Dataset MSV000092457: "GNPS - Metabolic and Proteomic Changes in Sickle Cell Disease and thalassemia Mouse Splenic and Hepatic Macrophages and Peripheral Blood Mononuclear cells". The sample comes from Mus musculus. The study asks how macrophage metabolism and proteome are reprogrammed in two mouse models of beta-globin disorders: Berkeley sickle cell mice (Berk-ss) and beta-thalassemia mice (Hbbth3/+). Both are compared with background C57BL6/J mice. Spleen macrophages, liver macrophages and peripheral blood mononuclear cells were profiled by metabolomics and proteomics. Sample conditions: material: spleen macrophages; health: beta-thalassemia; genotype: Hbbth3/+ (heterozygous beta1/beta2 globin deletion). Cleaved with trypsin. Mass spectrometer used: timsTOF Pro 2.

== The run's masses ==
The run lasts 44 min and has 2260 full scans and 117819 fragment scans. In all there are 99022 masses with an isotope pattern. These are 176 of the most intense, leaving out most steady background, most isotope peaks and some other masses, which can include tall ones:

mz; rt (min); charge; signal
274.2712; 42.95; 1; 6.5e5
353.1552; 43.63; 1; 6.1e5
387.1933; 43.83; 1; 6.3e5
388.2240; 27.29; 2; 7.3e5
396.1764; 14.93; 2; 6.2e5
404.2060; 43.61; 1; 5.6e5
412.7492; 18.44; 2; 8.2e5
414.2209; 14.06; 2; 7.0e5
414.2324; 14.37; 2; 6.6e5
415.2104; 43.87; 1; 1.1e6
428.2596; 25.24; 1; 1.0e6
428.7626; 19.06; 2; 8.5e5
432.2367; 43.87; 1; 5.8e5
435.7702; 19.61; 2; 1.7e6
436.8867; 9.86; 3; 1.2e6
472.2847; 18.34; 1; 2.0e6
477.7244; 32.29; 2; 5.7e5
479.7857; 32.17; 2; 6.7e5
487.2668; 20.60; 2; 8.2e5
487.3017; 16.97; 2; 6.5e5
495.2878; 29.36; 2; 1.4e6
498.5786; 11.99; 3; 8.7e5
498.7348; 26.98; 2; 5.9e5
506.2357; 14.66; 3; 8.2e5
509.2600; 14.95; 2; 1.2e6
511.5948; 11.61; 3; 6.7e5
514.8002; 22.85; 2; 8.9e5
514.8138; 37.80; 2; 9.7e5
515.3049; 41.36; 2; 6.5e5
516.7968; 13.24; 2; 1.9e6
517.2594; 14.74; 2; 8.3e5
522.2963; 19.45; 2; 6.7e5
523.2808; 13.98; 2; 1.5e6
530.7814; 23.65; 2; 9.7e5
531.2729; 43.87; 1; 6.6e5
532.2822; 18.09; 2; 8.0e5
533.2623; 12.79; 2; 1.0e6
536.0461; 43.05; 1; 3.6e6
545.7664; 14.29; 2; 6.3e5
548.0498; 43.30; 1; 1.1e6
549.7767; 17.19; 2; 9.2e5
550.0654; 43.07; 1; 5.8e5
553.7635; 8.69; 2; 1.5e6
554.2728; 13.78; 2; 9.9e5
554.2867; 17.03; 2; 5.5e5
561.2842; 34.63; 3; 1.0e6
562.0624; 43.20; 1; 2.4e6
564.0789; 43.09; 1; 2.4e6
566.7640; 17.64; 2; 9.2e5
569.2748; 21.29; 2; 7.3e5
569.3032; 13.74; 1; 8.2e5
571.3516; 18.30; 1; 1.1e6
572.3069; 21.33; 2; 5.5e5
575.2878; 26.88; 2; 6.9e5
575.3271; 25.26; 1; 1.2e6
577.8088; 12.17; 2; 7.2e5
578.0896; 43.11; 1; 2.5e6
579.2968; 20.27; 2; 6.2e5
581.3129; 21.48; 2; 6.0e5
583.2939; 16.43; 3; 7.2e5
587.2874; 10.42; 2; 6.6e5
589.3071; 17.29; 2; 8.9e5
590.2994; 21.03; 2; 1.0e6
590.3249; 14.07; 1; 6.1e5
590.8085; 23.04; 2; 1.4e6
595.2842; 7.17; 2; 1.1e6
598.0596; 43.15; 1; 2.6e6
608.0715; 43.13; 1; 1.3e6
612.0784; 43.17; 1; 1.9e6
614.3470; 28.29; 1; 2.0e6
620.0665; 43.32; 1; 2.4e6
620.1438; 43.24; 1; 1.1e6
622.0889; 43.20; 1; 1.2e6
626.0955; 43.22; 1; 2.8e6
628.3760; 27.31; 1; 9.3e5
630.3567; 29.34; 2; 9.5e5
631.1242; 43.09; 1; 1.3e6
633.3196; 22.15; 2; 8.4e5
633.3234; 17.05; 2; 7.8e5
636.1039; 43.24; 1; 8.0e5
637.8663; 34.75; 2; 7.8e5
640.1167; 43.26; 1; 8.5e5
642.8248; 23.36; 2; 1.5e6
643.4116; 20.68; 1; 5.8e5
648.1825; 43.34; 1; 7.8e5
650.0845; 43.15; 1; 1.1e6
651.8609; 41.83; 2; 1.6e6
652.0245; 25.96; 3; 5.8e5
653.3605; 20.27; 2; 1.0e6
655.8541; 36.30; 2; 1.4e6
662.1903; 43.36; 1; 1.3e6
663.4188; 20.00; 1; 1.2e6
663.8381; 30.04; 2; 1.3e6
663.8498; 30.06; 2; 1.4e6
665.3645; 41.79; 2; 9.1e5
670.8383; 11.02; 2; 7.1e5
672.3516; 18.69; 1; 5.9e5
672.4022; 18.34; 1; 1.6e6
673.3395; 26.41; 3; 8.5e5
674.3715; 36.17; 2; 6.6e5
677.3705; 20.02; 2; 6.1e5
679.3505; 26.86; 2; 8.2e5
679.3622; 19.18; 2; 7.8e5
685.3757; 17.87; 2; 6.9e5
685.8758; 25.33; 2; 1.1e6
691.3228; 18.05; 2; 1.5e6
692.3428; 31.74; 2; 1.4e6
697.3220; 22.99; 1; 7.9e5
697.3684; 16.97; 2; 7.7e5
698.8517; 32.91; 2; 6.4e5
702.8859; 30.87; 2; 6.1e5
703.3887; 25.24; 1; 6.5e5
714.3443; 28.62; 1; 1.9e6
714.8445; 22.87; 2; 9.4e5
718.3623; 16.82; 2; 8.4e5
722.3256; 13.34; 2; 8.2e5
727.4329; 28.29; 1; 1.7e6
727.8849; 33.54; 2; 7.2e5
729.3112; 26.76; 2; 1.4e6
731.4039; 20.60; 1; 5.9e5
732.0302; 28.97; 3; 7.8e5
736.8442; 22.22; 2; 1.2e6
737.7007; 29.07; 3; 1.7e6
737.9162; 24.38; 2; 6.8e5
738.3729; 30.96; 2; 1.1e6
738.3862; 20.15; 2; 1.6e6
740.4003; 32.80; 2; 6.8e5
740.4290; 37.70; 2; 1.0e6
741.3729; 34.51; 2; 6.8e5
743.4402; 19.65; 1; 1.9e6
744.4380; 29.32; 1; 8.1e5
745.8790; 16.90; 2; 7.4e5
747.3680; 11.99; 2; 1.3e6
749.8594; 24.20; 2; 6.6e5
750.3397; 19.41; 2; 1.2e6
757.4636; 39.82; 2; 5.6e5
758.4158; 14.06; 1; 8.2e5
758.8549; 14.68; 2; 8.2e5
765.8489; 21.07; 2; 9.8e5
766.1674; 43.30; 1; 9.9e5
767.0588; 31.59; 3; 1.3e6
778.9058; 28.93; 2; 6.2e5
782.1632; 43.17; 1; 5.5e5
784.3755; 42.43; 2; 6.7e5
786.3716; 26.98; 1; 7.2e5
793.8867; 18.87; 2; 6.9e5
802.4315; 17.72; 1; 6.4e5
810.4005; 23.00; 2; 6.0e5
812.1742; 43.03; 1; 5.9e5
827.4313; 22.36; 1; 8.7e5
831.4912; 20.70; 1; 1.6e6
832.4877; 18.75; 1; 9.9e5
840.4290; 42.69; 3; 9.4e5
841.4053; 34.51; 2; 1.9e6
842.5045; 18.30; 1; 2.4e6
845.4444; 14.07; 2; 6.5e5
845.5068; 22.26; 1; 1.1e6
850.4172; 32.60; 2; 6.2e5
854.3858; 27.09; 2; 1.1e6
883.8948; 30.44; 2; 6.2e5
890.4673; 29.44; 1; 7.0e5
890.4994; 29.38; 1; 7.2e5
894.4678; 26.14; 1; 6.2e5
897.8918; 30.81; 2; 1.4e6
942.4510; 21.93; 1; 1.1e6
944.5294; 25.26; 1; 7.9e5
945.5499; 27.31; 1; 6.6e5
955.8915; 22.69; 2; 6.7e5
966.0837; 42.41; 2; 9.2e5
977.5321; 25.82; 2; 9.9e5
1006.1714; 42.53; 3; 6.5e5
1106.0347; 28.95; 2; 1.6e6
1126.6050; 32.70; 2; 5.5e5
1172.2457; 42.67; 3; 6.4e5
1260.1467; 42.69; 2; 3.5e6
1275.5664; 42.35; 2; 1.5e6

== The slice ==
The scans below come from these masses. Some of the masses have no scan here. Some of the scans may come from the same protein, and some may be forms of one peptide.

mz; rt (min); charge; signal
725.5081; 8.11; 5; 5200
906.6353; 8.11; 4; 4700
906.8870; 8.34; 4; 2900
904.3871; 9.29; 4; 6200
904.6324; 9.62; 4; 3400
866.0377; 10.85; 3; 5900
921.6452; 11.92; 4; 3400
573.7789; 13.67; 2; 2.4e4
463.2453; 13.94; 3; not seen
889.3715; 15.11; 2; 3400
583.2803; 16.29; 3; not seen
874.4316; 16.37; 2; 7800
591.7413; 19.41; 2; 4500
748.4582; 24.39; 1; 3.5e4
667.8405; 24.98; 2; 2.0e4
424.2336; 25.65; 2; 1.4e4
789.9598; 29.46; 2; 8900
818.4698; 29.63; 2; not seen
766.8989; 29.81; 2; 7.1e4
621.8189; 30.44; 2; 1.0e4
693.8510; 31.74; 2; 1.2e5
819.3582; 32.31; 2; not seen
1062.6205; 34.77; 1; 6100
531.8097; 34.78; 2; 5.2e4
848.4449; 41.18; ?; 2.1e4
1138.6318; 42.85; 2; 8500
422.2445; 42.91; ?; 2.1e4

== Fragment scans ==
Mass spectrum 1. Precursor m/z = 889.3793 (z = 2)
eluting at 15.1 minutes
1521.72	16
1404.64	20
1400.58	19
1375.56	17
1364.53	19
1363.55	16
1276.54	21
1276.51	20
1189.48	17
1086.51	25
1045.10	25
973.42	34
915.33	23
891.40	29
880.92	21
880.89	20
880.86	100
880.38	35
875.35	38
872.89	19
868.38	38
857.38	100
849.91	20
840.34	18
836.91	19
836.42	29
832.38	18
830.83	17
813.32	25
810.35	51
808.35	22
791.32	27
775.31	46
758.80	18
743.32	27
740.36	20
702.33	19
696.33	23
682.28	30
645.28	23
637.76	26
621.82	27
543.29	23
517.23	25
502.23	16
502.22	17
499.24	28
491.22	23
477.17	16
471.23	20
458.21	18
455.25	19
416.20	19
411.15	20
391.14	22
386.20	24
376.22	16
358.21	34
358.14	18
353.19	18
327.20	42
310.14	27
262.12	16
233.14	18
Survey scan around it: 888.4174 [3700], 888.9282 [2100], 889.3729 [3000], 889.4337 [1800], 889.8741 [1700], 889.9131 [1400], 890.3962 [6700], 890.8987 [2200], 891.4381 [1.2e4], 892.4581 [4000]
Annotation: 391.14 internal SSDT, 502.23 b4, 645.28 y5, 682.28 y12^2+, 743.32 y13-CH4SO^2+, 775.31 y13^2+, 810.35 y7-CH4SO, 830.83 y14-H2O^2+, 857.38 precursor-CH4SO^2+, 880.38 precursor-H2O^2+, 880.86 precursor-NH3^2+, 973.42 y8, 1189.48 y10, 1276.51 y11, 1363.55 y12
Candidate: VEWSSDTVDNEHM[Oxidation]GR 0.90

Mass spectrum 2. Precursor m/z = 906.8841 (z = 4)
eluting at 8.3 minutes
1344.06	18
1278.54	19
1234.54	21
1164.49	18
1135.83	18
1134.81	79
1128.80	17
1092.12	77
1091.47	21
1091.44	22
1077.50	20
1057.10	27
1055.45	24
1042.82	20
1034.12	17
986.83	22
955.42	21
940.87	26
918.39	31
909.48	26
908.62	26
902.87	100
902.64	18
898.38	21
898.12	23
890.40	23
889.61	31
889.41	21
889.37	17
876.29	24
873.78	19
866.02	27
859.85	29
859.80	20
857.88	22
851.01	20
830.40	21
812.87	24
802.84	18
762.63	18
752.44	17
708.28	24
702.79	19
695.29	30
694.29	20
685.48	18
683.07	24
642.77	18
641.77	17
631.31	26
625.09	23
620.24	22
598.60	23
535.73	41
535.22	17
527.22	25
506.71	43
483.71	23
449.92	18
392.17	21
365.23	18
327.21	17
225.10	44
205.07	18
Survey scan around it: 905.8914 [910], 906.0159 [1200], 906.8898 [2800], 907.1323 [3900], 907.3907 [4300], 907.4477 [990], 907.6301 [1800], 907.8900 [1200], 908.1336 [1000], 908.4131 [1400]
Annotation: 225.10 b2, 506.71 b9^2+, 527.22 b5, 535.22 b10^2+, 535.73 b10^2+ M+1, 641.77 b13-H2O^2+, 694.29 b14^2+, 857.88 y17^2+, 889.41 y8, 1234.54 y25^2+
Candidate: SHQSSYGQHGSGSSQSSGYGQHGSSSGQTSGFGQHR picked at isotope +1 0.40

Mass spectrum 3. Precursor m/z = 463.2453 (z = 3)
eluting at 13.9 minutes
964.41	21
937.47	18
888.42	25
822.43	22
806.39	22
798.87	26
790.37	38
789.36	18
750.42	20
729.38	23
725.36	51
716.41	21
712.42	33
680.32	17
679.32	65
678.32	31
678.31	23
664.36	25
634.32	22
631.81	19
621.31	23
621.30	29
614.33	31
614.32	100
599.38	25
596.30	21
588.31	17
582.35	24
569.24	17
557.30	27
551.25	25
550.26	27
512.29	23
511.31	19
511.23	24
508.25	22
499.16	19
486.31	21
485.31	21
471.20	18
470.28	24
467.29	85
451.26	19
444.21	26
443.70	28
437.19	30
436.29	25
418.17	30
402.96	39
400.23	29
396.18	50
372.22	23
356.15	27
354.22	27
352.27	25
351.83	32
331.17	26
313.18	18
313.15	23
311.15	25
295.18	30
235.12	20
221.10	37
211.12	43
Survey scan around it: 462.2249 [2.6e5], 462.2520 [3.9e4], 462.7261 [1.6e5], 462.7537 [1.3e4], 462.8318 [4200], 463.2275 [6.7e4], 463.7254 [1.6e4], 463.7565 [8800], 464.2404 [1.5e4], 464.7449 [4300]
Annotation: 311.15 y5^2+, 437.19 y3, 467.29 b5-H2O, 485.31 b5, 550.26 y4, 582.35 b6, 621.30 y5, 678.32 y6, 750.42 b8-NH3, 789.36 y7-NH3, 806.39 y7
Candidate: IKGVSPQGAIM[Oxidation]DR 0.99

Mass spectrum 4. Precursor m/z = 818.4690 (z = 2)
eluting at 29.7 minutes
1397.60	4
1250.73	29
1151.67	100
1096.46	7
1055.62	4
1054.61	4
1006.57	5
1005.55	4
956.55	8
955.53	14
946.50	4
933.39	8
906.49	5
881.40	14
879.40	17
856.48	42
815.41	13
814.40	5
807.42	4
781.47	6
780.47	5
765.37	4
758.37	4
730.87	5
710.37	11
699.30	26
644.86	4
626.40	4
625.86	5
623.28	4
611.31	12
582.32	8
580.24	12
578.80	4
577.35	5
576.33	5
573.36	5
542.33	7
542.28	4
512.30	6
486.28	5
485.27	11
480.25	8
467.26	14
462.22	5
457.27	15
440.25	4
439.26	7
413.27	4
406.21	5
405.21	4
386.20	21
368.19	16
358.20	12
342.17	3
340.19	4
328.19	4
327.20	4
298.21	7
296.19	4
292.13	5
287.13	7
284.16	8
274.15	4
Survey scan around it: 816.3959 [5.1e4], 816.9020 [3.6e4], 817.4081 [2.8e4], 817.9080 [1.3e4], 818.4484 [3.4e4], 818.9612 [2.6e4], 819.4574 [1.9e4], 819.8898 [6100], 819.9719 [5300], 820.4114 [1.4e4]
Annotation: 287.13 b4, 296.19 internal VVP, 328.19 internal VEV, 358.20 a5, 368.19 b5-H2O, 386.20 b5, 457.27 y4-NH3, 467.26 b6-H2O, 485.27 b6, 573.36 y5, 576.33 y11^2+, 582.32 b7, 625.86 y12^2+, 780.47 b9, 856.48 y8, 955.53 y9, 1054.61 y10, 1055.62 y10 M+1, 1151.67 y11, 1250.73 y12
Candidate: GTAGVVPVVPGEVEVVK 0.90

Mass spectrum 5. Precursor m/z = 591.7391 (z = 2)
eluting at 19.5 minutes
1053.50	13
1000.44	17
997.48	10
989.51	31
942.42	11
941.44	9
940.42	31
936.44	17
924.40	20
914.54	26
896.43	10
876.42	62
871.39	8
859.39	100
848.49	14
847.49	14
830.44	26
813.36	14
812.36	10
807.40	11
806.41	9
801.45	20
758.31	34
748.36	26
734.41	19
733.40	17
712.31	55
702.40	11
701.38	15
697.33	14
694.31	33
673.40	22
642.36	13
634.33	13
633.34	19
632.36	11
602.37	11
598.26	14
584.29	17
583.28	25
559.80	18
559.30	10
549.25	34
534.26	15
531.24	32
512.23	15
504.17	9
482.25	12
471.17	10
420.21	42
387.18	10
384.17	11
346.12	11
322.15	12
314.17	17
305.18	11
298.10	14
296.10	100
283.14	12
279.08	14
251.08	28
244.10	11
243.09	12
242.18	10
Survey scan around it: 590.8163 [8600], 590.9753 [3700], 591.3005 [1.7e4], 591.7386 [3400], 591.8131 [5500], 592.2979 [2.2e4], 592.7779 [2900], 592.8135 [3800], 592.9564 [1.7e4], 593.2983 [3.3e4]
Annotation: 296.10 a2, 305.18 y3, 346.12 internal EDT, 420.21 y4, 471.17 b3, 531.24 y5-H2O, 549.25 y5, 694.31 y6-H2O, 712.31 y6, 859.39 y7
Candidate: C[Carbamidomethyl]YFYEDTGK 0.99

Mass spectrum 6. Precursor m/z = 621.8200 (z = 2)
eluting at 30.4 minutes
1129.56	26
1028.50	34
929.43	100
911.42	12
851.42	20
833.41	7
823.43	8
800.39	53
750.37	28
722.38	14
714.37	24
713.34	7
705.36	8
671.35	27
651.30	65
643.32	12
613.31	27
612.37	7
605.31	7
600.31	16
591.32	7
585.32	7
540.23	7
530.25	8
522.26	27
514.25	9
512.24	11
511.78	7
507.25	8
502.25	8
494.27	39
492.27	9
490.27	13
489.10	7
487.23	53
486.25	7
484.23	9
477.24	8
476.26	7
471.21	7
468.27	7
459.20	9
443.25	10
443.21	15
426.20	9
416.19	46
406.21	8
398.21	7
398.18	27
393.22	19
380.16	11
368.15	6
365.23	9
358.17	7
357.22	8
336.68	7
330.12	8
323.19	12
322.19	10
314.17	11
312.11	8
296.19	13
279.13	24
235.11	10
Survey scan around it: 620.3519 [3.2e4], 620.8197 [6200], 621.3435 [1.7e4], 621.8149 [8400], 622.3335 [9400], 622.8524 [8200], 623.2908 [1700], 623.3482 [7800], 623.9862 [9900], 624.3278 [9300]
Annotation: 279.13 y2, 314.17 internal EAL, 322.19 internal LAH, 393.22 internal ALAH, 398.18 y3-H2O, 416.19 y3, 443.25 b4, 459.20 internal TVEE, 487.23 y4, 600.31 y5, 613.31 precursor-NH3^2+, 643.32 b6, 671.35 y6, 800.39 y7, 911.42 y8-H2O, 929.43 y8, 1028.50 y9, 1129.56 y10
Candidate: ITVEEALAHPY 0.99

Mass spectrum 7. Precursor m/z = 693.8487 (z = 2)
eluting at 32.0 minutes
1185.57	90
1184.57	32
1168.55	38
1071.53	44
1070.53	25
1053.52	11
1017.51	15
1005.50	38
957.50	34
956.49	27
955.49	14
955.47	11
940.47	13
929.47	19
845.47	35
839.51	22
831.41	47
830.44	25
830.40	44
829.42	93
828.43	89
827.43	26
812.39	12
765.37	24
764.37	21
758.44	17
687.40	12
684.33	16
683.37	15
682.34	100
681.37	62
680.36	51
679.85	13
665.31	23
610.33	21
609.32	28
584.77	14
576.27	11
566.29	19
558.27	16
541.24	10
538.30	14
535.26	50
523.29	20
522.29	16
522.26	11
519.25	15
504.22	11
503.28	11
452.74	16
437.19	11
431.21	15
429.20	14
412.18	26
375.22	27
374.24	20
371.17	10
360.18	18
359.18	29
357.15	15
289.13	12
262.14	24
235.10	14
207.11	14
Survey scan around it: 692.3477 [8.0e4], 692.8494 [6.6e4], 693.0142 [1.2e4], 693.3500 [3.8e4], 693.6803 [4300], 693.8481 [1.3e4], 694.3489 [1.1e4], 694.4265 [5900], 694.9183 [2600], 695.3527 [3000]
Annotation: 207.11 a2, 235.10 b2, 374.24 y4, 503.28 y5, 687.40 y7, 758.44 y8, 845.47 y9, 1005.50 y10
Candidate: SFFC[Carbamidomethyl]SAALEVAGK 0.90
Probably mixed in: SLNNQFASFIDK, 2+, precursor 692.34. Ions: 262.14 y2, 522.29 y4, 609.32 y5, 680.36 y6, 827.43 y7, 955.49 y8

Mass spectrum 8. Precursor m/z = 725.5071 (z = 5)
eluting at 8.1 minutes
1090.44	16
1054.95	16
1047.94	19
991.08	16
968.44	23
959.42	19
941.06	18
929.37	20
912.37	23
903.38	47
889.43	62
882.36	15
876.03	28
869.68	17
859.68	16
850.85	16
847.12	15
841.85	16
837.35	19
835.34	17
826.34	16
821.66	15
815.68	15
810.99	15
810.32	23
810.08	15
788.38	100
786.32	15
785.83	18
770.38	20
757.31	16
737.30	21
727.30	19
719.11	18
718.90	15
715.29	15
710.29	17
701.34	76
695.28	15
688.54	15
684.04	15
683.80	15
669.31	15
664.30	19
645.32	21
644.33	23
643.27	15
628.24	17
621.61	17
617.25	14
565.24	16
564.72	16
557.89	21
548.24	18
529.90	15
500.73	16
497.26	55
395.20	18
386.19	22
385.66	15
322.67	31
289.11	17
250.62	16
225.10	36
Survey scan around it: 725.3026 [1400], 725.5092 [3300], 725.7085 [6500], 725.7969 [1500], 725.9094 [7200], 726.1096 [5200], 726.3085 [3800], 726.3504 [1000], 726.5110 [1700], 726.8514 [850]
Annotation: 225.10 b2, 322.67 y5^2+, 386.19 y7-NH3^2+, 497.26 y4, 500.73 y9-NH3^2+, 644.33 y5, 701.34 y6, 770.38 y7-H2O, 788.38 y7, 821.66 b25^3+, 869.68 b27^3+, 889.43 y8, 912.37 b28^3+, 959.42 y19-NH3^2+, 1047.94 b21^2+, 1054.95 y21^2+
Candidate: SHQSSYGQHGSGSSQSSGYGQHGSSSGQTSGFGQHR 0.90

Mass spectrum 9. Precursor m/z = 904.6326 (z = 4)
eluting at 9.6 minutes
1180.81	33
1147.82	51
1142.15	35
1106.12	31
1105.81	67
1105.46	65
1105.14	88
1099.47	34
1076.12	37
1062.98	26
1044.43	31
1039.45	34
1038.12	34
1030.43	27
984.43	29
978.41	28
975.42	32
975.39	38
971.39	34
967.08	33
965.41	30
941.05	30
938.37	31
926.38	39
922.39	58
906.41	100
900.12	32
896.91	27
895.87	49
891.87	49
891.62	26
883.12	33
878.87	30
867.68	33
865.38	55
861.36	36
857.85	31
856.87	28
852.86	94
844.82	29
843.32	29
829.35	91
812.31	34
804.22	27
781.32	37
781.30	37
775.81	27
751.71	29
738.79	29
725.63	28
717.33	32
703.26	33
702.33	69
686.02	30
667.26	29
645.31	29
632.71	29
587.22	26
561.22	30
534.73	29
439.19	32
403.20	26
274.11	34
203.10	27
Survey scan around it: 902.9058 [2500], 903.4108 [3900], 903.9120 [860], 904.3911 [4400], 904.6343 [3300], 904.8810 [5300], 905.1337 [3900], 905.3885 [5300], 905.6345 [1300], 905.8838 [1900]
Annotation: 587.22 b12-NH3^2+, 645.31 y5, 667.26 b6, 702.33 y6, 781.32 b16-H2O^2+, 856.87 y17-NH3^2+, 865.38 y17^2+, 900.12 precursor-H2O^4+, 938.37 b29^3+, 971.39 b9-H2O, 975.42 y19^2+, 1038.12 y31^3+, 1076.12 y32^3+, 1105.14 y33^3+, 1147.82 b35^3+
Candidate: SSQSNYGQHGSGSSQSSGYGQHGSSSGQTTGFGQ[Deamidated]HR 0.55

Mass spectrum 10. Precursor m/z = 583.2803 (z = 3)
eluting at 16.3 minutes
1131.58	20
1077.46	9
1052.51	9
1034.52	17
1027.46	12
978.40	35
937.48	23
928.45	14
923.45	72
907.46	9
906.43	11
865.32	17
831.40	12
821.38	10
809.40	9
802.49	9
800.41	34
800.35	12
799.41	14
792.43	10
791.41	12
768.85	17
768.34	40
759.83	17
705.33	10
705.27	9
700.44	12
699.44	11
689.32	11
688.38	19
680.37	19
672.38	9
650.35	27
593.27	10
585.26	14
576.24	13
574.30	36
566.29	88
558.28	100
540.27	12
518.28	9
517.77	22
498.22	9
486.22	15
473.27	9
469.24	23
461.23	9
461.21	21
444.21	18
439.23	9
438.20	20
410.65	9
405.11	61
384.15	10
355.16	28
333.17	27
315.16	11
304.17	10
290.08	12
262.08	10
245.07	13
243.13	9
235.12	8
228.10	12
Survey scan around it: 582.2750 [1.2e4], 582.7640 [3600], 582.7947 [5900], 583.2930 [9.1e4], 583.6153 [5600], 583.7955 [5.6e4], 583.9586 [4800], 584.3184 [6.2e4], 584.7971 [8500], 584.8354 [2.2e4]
Annotation: 315.16 y3-H2O, 333.17 y3, 355.16 internal PQE, 405.11 internal C[Carbamidomethyl]ED, 444.21 y4-NH3, 461.21 internal PPHE, 461.23 y4, 469.24 y8^2+, 517.77 y9^2+, 540.27 y5-H2O, 558.28 y5, 566.29 y10^2+, 574.30 internal PPHEL, 759.83 y13-NH3^2+, 768.34 y13^2+, 800.41 y7, 937.48 y8, 1034.52 y9, 1077.46 b9, 1131.58 y10
Candidate: LVC[Carbamidomethyl]EDPPHELPQEGK 0.99

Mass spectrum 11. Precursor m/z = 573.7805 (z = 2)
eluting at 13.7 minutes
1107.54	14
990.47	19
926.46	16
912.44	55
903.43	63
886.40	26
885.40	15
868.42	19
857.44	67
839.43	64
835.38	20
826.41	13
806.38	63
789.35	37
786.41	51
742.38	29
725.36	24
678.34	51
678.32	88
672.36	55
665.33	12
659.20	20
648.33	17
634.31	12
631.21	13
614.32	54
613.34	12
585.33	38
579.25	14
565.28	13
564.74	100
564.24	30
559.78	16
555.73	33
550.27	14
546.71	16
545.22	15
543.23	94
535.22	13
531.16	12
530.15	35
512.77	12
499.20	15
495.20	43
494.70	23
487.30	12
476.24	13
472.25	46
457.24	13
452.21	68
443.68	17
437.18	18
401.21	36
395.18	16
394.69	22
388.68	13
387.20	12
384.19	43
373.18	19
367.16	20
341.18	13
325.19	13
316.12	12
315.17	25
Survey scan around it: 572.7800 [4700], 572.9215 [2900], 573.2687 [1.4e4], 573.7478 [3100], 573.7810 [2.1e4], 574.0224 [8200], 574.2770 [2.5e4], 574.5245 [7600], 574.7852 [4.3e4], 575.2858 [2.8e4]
Relative to scan 3, the neutral mass is about 241.17 Da lighter. The peaks in common include that scan's y3, y4, y6 and y7. Moved by the same mass: that scan's b6 to 341.18 (b4 here).
Annotation: 341.18 b4, 373.18 y3-CH4SO, 394.69 y7-H2O^2+, 395.18 y7-NH3^2+, 437.18 y3, 452.21 y8^2+, 550.27 y4, 614.32 y6-CH4SO, 678.32 y6, 742.38 y7-CH4SO, 789.35 y7-NH3, 806.38 y7, 839.43 y8-CH4SO, 886.40 y8-NH3, 903.43 y8, 926.46 y9-CH4SO, 990.47 y9
Candidate: GVSPQGAIM[Oxidation]DR 0.99

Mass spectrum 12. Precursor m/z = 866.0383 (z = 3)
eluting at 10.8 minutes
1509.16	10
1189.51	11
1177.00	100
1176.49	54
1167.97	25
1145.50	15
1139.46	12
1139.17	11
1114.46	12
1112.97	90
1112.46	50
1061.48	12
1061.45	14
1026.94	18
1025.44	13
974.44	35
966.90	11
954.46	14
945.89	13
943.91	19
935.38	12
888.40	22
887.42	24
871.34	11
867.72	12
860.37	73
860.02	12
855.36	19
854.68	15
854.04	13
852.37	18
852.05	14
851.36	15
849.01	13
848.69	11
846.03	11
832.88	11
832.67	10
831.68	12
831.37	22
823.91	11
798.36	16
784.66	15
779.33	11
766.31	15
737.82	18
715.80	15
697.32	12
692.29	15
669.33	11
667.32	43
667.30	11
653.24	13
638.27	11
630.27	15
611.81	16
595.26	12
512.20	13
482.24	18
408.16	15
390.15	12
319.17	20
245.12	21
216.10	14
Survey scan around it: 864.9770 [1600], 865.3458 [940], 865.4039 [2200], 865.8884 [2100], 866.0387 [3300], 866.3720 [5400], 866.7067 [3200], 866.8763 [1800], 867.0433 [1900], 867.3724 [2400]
Annotation: 216.10 internal SQ, 319.17 y3, 482.24 y4, 595.26 y11^2+, 630.27 y12-NH3^2+, 667.32 y6, 692.29 b6-H2O, 851.36 y17^2+, 855.36 b17^2+, 860.02 precursor-H2O^3+, 860.37 precursor-NH3^3+, 887.42 y8, 935.38 y19-NH3^2+, 943.91 y19^2+, 974.44 y9, 1025.44 y20^2+, 1061.45 y10, 1112.46 y22^2+, 1112.97 y22^2+ M+1, 1139.46 b22^2+, 1167.97 b23^2+, 1176.49 b11, 1177.00 y23^2+, 1189.51 y11
Candidate: SRQ[Deamidated]SSYGQHGSGSSQSSGYGQYGSR 0.45 or SR[Deamidated]QSSYGQHGSGSSQSSGYGQYGSR 0.40 or SRQSSYGQHGSGSSQSSGYGQYGSR picked at isotope +1 0.05

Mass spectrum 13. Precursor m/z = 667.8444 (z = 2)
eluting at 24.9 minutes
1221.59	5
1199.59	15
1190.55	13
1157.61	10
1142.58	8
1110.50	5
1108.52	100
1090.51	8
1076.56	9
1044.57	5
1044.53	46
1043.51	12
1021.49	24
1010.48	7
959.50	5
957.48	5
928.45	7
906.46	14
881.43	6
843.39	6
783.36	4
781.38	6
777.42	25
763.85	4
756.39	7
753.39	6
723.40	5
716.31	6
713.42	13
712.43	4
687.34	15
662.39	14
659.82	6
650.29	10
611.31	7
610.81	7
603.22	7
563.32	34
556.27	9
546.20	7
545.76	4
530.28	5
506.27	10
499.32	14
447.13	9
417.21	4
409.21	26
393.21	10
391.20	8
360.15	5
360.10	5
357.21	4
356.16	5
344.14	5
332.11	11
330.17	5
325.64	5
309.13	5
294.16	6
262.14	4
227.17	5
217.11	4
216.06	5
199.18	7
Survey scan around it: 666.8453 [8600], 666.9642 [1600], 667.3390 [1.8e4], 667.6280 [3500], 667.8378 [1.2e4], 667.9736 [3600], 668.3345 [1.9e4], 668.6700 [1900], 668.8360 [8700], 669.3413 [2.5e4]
Annotation: 199.18 a2, 227.17 b2, 332.11 internal SDE, 344.14 internal EDV, 360.10 internal DED, 393.21 y3, 545.76 y10-H2O^2+, 563.32 y5, 611.31 y11^2+, 662.39 y6, 713.42 y7-CH4SO, 777.42 y7, 906.46 y8, 957.48 y9-CH4SO, 1021.49 y9, 1044.53 y10-CH4SO, 1090.51 y10-H2O, 1108.52 y10, 1157.61 y11-CH4SO, 1221.59 y11
Candidate: LLSDEDVGLM[Oxidation]VK 0.99

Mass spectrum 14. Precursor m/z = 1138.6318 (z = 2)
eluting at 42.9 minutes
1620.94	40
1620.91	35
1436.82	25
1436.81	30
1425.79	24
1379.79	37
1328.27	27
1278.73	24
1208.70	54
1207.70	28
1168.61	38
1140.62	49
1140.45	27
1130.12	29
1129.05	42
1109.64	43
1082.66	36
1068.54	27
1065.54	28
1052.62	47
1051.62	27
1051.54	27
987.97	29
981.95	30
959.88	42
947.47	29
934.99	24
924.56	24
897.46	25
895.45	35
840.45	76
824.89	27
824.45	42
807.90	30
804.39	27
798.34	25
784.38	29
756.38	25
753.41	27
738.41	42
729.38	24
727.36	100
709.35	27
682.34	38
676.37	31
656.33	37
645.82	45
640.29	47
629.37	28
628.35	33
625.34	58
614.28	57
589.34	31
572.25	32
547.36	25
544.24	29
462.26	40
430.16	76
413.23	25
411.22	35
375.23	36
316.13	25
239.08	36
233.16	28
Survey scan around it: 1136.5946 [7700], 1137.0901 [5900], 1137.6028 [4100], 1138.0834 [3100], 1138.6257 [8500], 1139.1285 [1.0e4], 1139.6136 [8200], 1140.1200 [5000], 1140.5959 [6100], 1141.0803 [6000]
Annotation: 375.23 y3, 430.16 b4, 462.26 y4, 625.34 y5, 656.33 b6, 709.35 b7-H2O, 727.36 b7, 738.41 y6, 840.45 b8, 897.46 b9, 1051.54 b11-H2O, 1051.62 y9, 1130.12 precursor-NH3^2+, 1168.61 b12, 1207.70 y11, 1278.73 y12, 1379.79 y13, 1436.81 y14, 1620.94 y16
Candidate: DQADLLALGTAVGSILLYSTVR 0.99

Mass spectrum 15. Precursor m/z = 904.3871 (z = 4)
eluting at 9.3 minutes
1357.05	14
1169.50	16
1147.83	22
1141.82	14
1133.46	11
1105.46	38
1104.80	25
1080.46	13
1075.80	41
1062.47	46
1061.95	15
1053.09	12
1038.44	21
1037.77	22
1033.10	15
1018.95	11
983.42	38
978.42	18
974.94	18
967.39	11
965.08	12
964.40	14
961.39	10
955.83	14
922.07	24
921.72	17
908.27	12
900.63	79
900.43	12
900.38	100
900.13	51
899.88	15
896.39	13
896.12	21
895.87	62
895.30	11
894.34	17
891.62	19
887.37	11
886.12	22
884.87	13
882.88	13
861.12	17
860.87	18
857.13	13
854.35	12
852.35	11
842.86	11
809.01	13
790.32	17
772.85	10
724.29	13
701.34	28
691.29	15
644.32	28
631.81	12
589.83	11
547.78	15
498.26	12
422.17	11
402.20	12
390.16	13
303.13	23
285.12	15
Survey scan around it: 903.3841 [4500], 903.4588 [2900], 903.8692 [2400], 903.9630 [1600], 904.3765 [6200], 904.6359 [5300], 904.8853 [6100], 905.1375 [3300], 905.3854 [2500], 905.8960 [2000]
Annotation: 285.12 b3-H2O, 303.13 b3, 390.16 b4, 631.81 y12^2+, 644.32 y5, 701.34 y6, 724.29 b7, 790.32 b16^2+, 809.01 y24^3+, 852.35 b8, 860.87 y34^4+, 861.12 y34^4+ M+1, 899.88 precursor-H2O^4+, 900.13 precursor-NH3^4+, 900.38 precursor-NH3^4+ M+1, 900.63 precursor-NH3^4+ M+2, 921.72 y28^3+, 964.40 y29^3+, 974.94 y19^2+, 983.42 y30^3+, 1037.77 y31^3+, 1061.95 y21^2+, 1075.80 y32^3+, 1104.80 y33^3+, 1105.46 a11, 1133.46 b11, 1169.50 y23^2+
Candidate: SSQSNYGQHGSGSSQSSGYGQHGSSSGQTTGFGQHR 0.90

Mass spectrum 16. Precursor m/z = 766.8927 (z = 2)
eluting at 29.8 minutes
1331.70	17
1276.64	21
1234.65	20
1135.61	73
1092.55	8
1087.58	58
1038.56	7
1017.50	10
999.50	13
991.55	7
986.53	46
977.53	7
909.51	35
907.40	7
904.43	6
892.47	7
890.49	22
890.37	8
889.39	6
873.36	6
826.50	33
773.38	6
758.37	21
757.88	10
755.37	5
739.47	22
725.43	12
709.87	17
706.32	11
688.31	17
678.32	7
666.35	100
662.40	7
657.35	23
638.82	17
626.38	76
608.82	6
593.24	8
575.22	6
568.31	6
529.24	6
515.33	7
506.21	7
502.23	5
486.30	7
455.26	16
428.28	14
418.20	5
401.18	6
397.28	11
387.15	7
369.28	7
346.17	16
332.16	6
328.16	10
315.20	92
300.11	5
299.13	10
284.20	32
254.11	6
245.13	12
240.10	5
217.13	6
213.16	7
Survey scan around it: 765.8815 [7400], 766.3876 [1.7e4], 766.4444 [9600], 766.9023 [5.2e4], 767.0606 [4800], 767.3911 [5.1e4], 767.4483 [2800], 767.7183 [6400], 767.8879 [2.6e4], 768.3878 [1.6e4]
Annotation: 217.13 internal PF-CO, 245.13 internal PF, 299.13 b3, 315.20 y3, 328.16 internal PFT-H2O, 332.16 internal SPF, 346.17 internal PFT, 428.28 y4, 506.21 internal PFTC[Carbamidomethyl], 529.24 b5-H2O, 593.24 internal PFTC[Carbamidomethyl]S, 608.82 y11-H2O^2+, 626.38 y6, 657.35 y12-H2O^2+, 666.35 y12^2+, 706.32 internal PFTC[Carbamidomethyl]SL, 709.87 y13^2+, 739.47 y7, 757.88 precursor-H2O^2+, 758.37 precursor-NH3^2+, 826.50 y8, 889.39 b8-H2O, 890.37 b8-NH3, 907.40 b8, 986.53 y9, 1087.58 y10, 1234.65 y11, 1331.70 y12
Candidate: NSPFTC[Carbamidomethyl]SLPTLPAK 0.99

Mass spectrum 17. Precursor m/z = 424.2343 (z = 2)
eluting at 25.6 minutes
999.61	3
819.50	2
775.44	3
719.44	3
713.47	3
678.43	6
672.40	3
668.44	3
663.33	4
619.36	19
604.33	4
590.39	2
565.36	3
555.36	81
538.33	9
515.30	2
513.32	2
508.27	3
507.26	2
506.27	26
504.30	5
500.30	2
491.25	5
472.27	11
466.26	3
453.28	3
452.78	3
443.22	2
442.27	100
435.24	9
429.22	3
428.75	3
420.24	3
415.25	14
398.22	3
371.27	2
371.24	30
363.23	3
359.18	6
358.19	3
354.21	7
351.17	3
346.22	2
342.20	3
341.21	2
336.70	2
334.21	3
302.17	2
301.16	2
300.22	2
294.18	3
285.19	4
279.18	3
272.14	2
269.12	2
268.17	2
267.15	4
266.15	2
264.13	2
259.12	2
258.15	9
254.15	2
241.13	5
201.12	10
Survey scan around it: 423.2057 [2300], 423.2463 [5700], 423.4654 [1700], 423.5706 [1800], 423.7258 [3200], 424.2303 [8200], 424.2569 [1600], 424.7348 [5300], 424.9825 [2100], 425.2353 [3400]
Annotation: 201.12 a2, 258.15 y2-CH4SO, 342.20 b3, 371.24 y3-CH4SO, 435.24 y3, 442.27 y4-CH4SO, 506.27 y4, 555.36 y5-CH4SO, 619.36 y5
Candidate: DLLALM[Oxidation]R 0.85

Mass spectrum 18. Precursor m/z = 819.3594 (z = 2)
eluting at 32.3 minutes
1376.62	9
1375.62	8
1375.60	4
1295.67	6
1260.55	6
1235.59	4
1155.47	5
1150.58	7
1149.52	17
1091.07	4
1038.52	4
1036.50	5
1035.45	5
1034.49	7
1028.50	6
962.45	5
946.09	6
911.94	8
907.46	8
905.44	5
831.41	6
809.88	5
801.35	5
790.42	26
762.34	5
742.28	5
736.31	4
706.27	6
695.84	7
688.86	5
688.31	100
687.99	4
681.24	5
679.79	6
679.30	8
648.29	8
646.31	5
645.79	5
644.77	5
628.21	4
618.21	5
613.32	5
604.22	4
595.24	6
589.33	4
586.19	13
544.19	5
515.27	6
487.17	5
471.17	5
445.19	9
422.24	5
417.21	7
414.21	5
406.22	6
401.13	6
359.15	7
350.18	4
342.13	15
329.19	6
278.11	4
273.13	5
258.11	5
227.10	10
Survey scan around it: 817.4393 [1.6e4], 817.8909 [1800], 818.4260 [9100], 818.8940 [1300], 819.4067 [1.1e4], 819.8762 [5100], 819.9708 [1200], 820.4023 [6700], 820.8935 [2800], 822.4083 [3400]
Annotation: 471.17 internal PEDE, 604.22 b5, 679.30 y11-H2O^2+, 679.79 y11-NH3^2+, 688.31 y11^2+, 790.42 y6, 905.44 y7, 1034.49 y8, 1149.52 y9, 1260.55 y10-H2O, 1375.62 y11, 1376.62 y11 M+1
Candidate: DFPEDEDTTNWLR 0.90

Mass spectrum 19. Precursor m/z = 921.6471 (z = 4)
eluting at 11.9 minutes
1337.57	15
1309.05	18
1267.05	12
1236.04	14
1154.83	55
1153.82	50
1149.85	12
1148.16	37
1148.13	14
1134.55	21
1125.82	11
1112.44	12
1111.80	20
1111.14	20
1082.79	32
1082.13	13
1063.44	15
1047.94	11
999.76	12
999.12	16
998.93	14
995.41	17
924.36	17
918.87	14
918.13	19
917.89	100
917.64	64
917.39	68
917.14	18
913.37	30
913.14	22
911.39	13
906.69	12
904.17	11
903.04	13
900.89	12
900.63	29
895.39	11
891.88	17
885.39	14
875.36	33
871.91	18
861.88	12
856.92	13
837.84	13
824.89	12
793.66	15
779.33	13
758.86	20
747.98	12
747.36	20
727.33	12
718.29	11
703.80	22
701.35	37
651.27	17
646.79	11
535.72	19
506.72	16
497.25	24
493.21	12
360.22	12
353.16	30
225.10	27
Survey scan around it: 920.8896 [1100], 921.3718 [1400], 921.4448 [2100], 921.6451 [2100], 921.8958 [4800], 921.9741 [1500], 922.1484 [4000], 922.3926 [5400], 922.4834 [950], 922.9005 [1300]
Annotation: 225.10 b2, 353.16 b3, 497.25 y4, 506.72 b9^2+, 701.35 y6, 875.36 b8, 917.14 precursor-H2O^4+, 917.39 precursor-NH3^4+, 917.64 precursor-NH3^4+ M+1, 917.89 precursor-NH3^4+ M+2, 995.41 b9-NH3, 1047.94 b21^2+, 1082.13 b33^3+, 1111.14 y33^3+, 1134.55 y10, 1153.82 y34^3+, 1236.04 y24^2+
Candidate: SHQSSYGQHGSGSSQSSGYGQHGSSSGQTFGFGQHR 0.90

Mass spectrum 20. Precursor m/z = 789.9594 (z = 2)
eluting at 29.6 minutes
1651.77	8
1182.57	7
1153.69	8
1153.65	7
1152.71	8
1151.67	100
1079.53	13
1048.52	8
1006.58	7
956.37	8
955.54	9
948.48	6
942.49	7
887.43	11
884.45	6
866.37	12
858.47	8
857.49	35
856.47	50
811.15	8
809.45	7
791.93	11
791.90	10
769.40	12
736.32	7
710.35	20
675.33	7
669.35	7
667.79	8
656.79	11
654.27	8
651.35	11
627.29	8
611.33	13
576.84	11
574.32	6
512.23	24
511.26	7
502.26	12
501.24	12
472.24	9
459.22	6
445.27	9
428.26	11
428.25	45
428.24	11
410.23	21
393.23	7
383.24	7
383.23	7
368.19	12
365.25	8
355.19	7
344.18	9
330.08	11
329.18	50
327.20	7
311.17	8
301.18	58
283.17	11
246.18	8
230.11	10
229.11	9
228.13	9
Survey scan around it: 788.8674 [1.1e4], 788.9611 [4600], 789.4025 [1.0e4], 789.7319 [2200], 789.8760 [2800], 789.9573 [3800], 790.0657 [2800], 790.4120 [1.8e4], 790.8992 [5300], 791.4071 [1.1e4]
Compared with scan 4, the neutral mass is about 57.02 Da lighter. Recurring here: scan 4's y8 and y9. Shifted by that mass: that scan's b4 to 230.11 (b3 here), b5 to 329.18 (b4 here), b6 to 428.25 (b5 here).
Annotation: 228.13 internal AGV, 230.11 b3, 246.18 y2, 301.18 a4, 311.17 b4-H2O, 327.20 internal AGVV, 329.18 b4, 410.23 b5-H2O, 428.25 b5, 512.23 internal PGEVE, 856.47 y8, 955.54 y9
Candidate: TAGVVPVVPGEVEVVK 0.90

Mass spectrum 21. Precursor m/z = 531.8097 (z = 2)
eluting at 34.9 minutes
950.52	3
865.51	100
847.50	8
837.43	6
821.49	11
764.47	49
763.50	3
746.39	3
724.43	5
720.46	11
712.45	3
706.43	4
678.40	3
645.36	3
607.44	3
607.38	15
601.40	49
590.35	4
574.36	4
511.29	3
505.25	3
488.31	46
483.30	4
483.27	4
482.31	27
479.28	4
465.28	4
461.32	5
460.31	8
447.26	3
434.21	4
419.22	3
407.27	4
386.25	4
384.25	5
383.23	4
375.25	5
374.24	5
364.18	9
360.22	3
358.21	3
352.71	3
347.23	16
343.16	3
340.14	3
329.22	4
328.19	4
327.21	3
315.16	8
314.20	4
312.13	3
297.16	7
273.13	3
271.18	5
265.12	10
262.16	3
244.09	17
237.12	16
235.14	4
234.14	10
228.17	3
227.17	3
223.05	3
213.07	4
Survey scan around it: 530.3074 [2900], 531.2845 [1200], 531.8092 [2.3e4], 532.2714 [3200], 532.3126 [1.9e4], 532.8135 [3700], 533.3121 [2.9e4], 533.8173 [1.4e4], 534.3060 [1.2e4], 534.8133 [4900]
Annotation: 234.14 y2, 244.09 b3, 315.16 a4, 329.22 y3-H2O, 343.16 b4, 347.23 y3, 460.31 y4, 590.35 y5-NH3, 607.38 y5, 720.46 y6
Candidate: AGDVIFLLSK 0.99

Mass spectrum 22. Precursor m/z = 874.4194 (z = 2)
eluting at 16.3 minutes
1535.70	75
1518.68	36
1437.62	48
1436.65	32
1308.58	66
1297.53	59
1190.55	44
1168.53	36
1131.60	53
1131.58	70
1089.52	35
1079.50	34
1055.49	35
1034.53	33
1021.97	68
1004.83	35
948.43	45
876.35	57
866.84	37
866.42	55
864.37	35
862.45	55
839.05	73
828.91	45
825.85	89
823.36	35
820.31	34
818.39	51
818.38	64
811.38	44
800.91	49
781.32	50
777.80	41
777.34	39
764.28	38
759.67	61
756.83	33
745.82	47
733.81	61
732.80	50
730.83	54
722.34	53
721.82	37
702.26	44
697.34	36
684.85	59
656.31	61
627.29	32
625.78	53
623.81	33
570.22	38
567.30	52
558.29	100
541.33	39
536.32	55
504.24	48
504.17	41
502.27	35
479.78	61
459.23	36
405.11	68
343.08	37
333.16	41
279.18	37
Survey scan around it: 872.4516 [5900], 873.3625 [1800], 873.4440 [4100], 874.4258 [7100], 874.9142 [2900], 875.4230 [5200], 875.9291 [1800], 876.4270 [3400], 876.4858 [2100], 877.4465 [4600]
Same neutral mass as scan 10, at another charge and at about the same time. The peaks in common include scan 10's y5, y9 and y10.
Annotation: 558.29 y5, 623.81 y11^2+, 811.38 b7, 948.43 b8, 1034.53 y9, 1131.58 y10, 1190.55 b10, 1518.68 y13-NH3, 1535.70 y13
Candidate: LVC[Carbamidomethyl]EDPPHELPQEGK 0.99

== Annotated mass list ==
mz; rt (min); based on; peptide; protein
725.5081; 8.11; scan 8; SHQSSYGQHGSGSSQSSGYGQHGSSSGQTSGFGQHR; FLG2 of Homo sapiens, a contaminant
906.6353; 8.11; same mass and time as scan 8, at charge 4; SHQSSYGQHGSGSSQSSGYGQHGSSSGQTSGFGQHR; FLG2 of Homo sapiens, a contaminant
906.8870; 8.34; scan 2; SHQSSYGQHGSGSSQSSGYGQHGSSSGQTSGFGQHR picked at isotope +1 (only a guess); FLG2 of Homo sapiens, a contaminant, if the peptide is right
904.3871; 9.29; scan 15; SSQSNYGQHGSGSSQSSGYGQHGSSSGQTTGFGQHR; FLG2 of Homo sapiens, a contaminant
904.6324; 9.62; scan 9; SSQSNYGQHGSGSSQSSGYGQHGSSSGQTTGFGQ[Deamidated]HR (uncertain); FLG2 of Homo sapiens, a contaminant, if the peptide is right
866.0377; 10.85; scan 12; SRQ[Deamidated]SSYGQHGSGSSQSSGYGQYGSR (modification uncertain); FLG2 of Homo sapiens, a contaminant
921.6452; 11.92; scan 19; SHQSSYGQHGSGSSQSSGYGQHGSSSGQTFGFGQHR; FLG2 of Homo sapiens, a contaminant
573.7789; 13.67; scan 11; GVSPQGAIM[Oxidation]DR; Ncf4
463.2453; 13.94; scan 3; IKGVSPQGAIM[Oxidation]DR; Ncf4
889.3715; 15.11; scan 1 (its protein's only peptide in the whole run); VEWSSDTVDNEHM[Oxidation]GR; Ppp1r11 (rests on one peptide)
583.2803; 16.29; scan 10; LVC[Carbamidomethyl]EDPPHELPQEGK; Pde2a
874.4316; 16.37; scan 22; LVC[Carbamidomethyl]EDPPHELPQEGK; Pde2a
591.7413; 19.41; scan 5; C[Carbamidomethyl]YFYEDTGK; Ncf4
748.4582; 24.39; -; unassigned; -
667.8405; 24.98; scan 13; LLSDEDVGLM[Oxidation]VK; Ncf4
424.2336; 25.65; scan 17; DLLALM[Oxidation]R; Ncf4
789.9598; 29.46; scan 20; TAGVVPVVPGEVEVVK; Mapk3
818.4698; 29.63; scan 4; GTAGVVPVVPGEVEVVK; Mapk3
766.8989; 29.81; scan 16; NSPFTC[Carbamidomethyl]SLPTLPAK; Ncf4
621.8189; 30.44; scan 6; ITVEEALAHPY; Mapk3
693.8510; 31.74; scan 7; SFFC[Carbamidomethyl]SAALEVAGK; Icam1
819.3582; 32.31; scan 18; DFPEDEDTTNWLR; Ncf4
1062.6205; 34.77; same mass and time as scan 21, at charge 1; AGDVIFLLSK; Ncf4
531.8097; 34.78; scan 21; AGDVIFLLSK; Ncf4
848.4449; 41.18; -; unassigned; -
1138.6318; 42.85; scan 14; DQADLLALGTAVGSILLYSTVR; Wdr43
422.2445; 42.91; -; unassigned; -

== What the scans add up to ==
- Scans 3, 5, 11, 13, 16, 17, 18 and 21: 8 peptides of Neutrophil cytosol factor 4 (Ncf4, P97369). These scans cover residues 79-92, 157-169, 193-202, 229-250, 269-275 and 297-308 of its 339 residues.
- Scans 4, 6 and 20: 3 peptides of Mitogen-activated protein kinase 3 (Mapk3, Q63844). These scans cover residues 17-33 and 320-330 of its 380 residues.
- Scans 8, 12, 15 and 19: 4 peptides of Filaggrin-2 (FLG2, Q5D862, Homo sapiens), a common contaminant. These scans cover residues 538-562, 840-875, 917-952 and 994-1029 of its 2391 residues. Scans 2 and 9 may belong here too.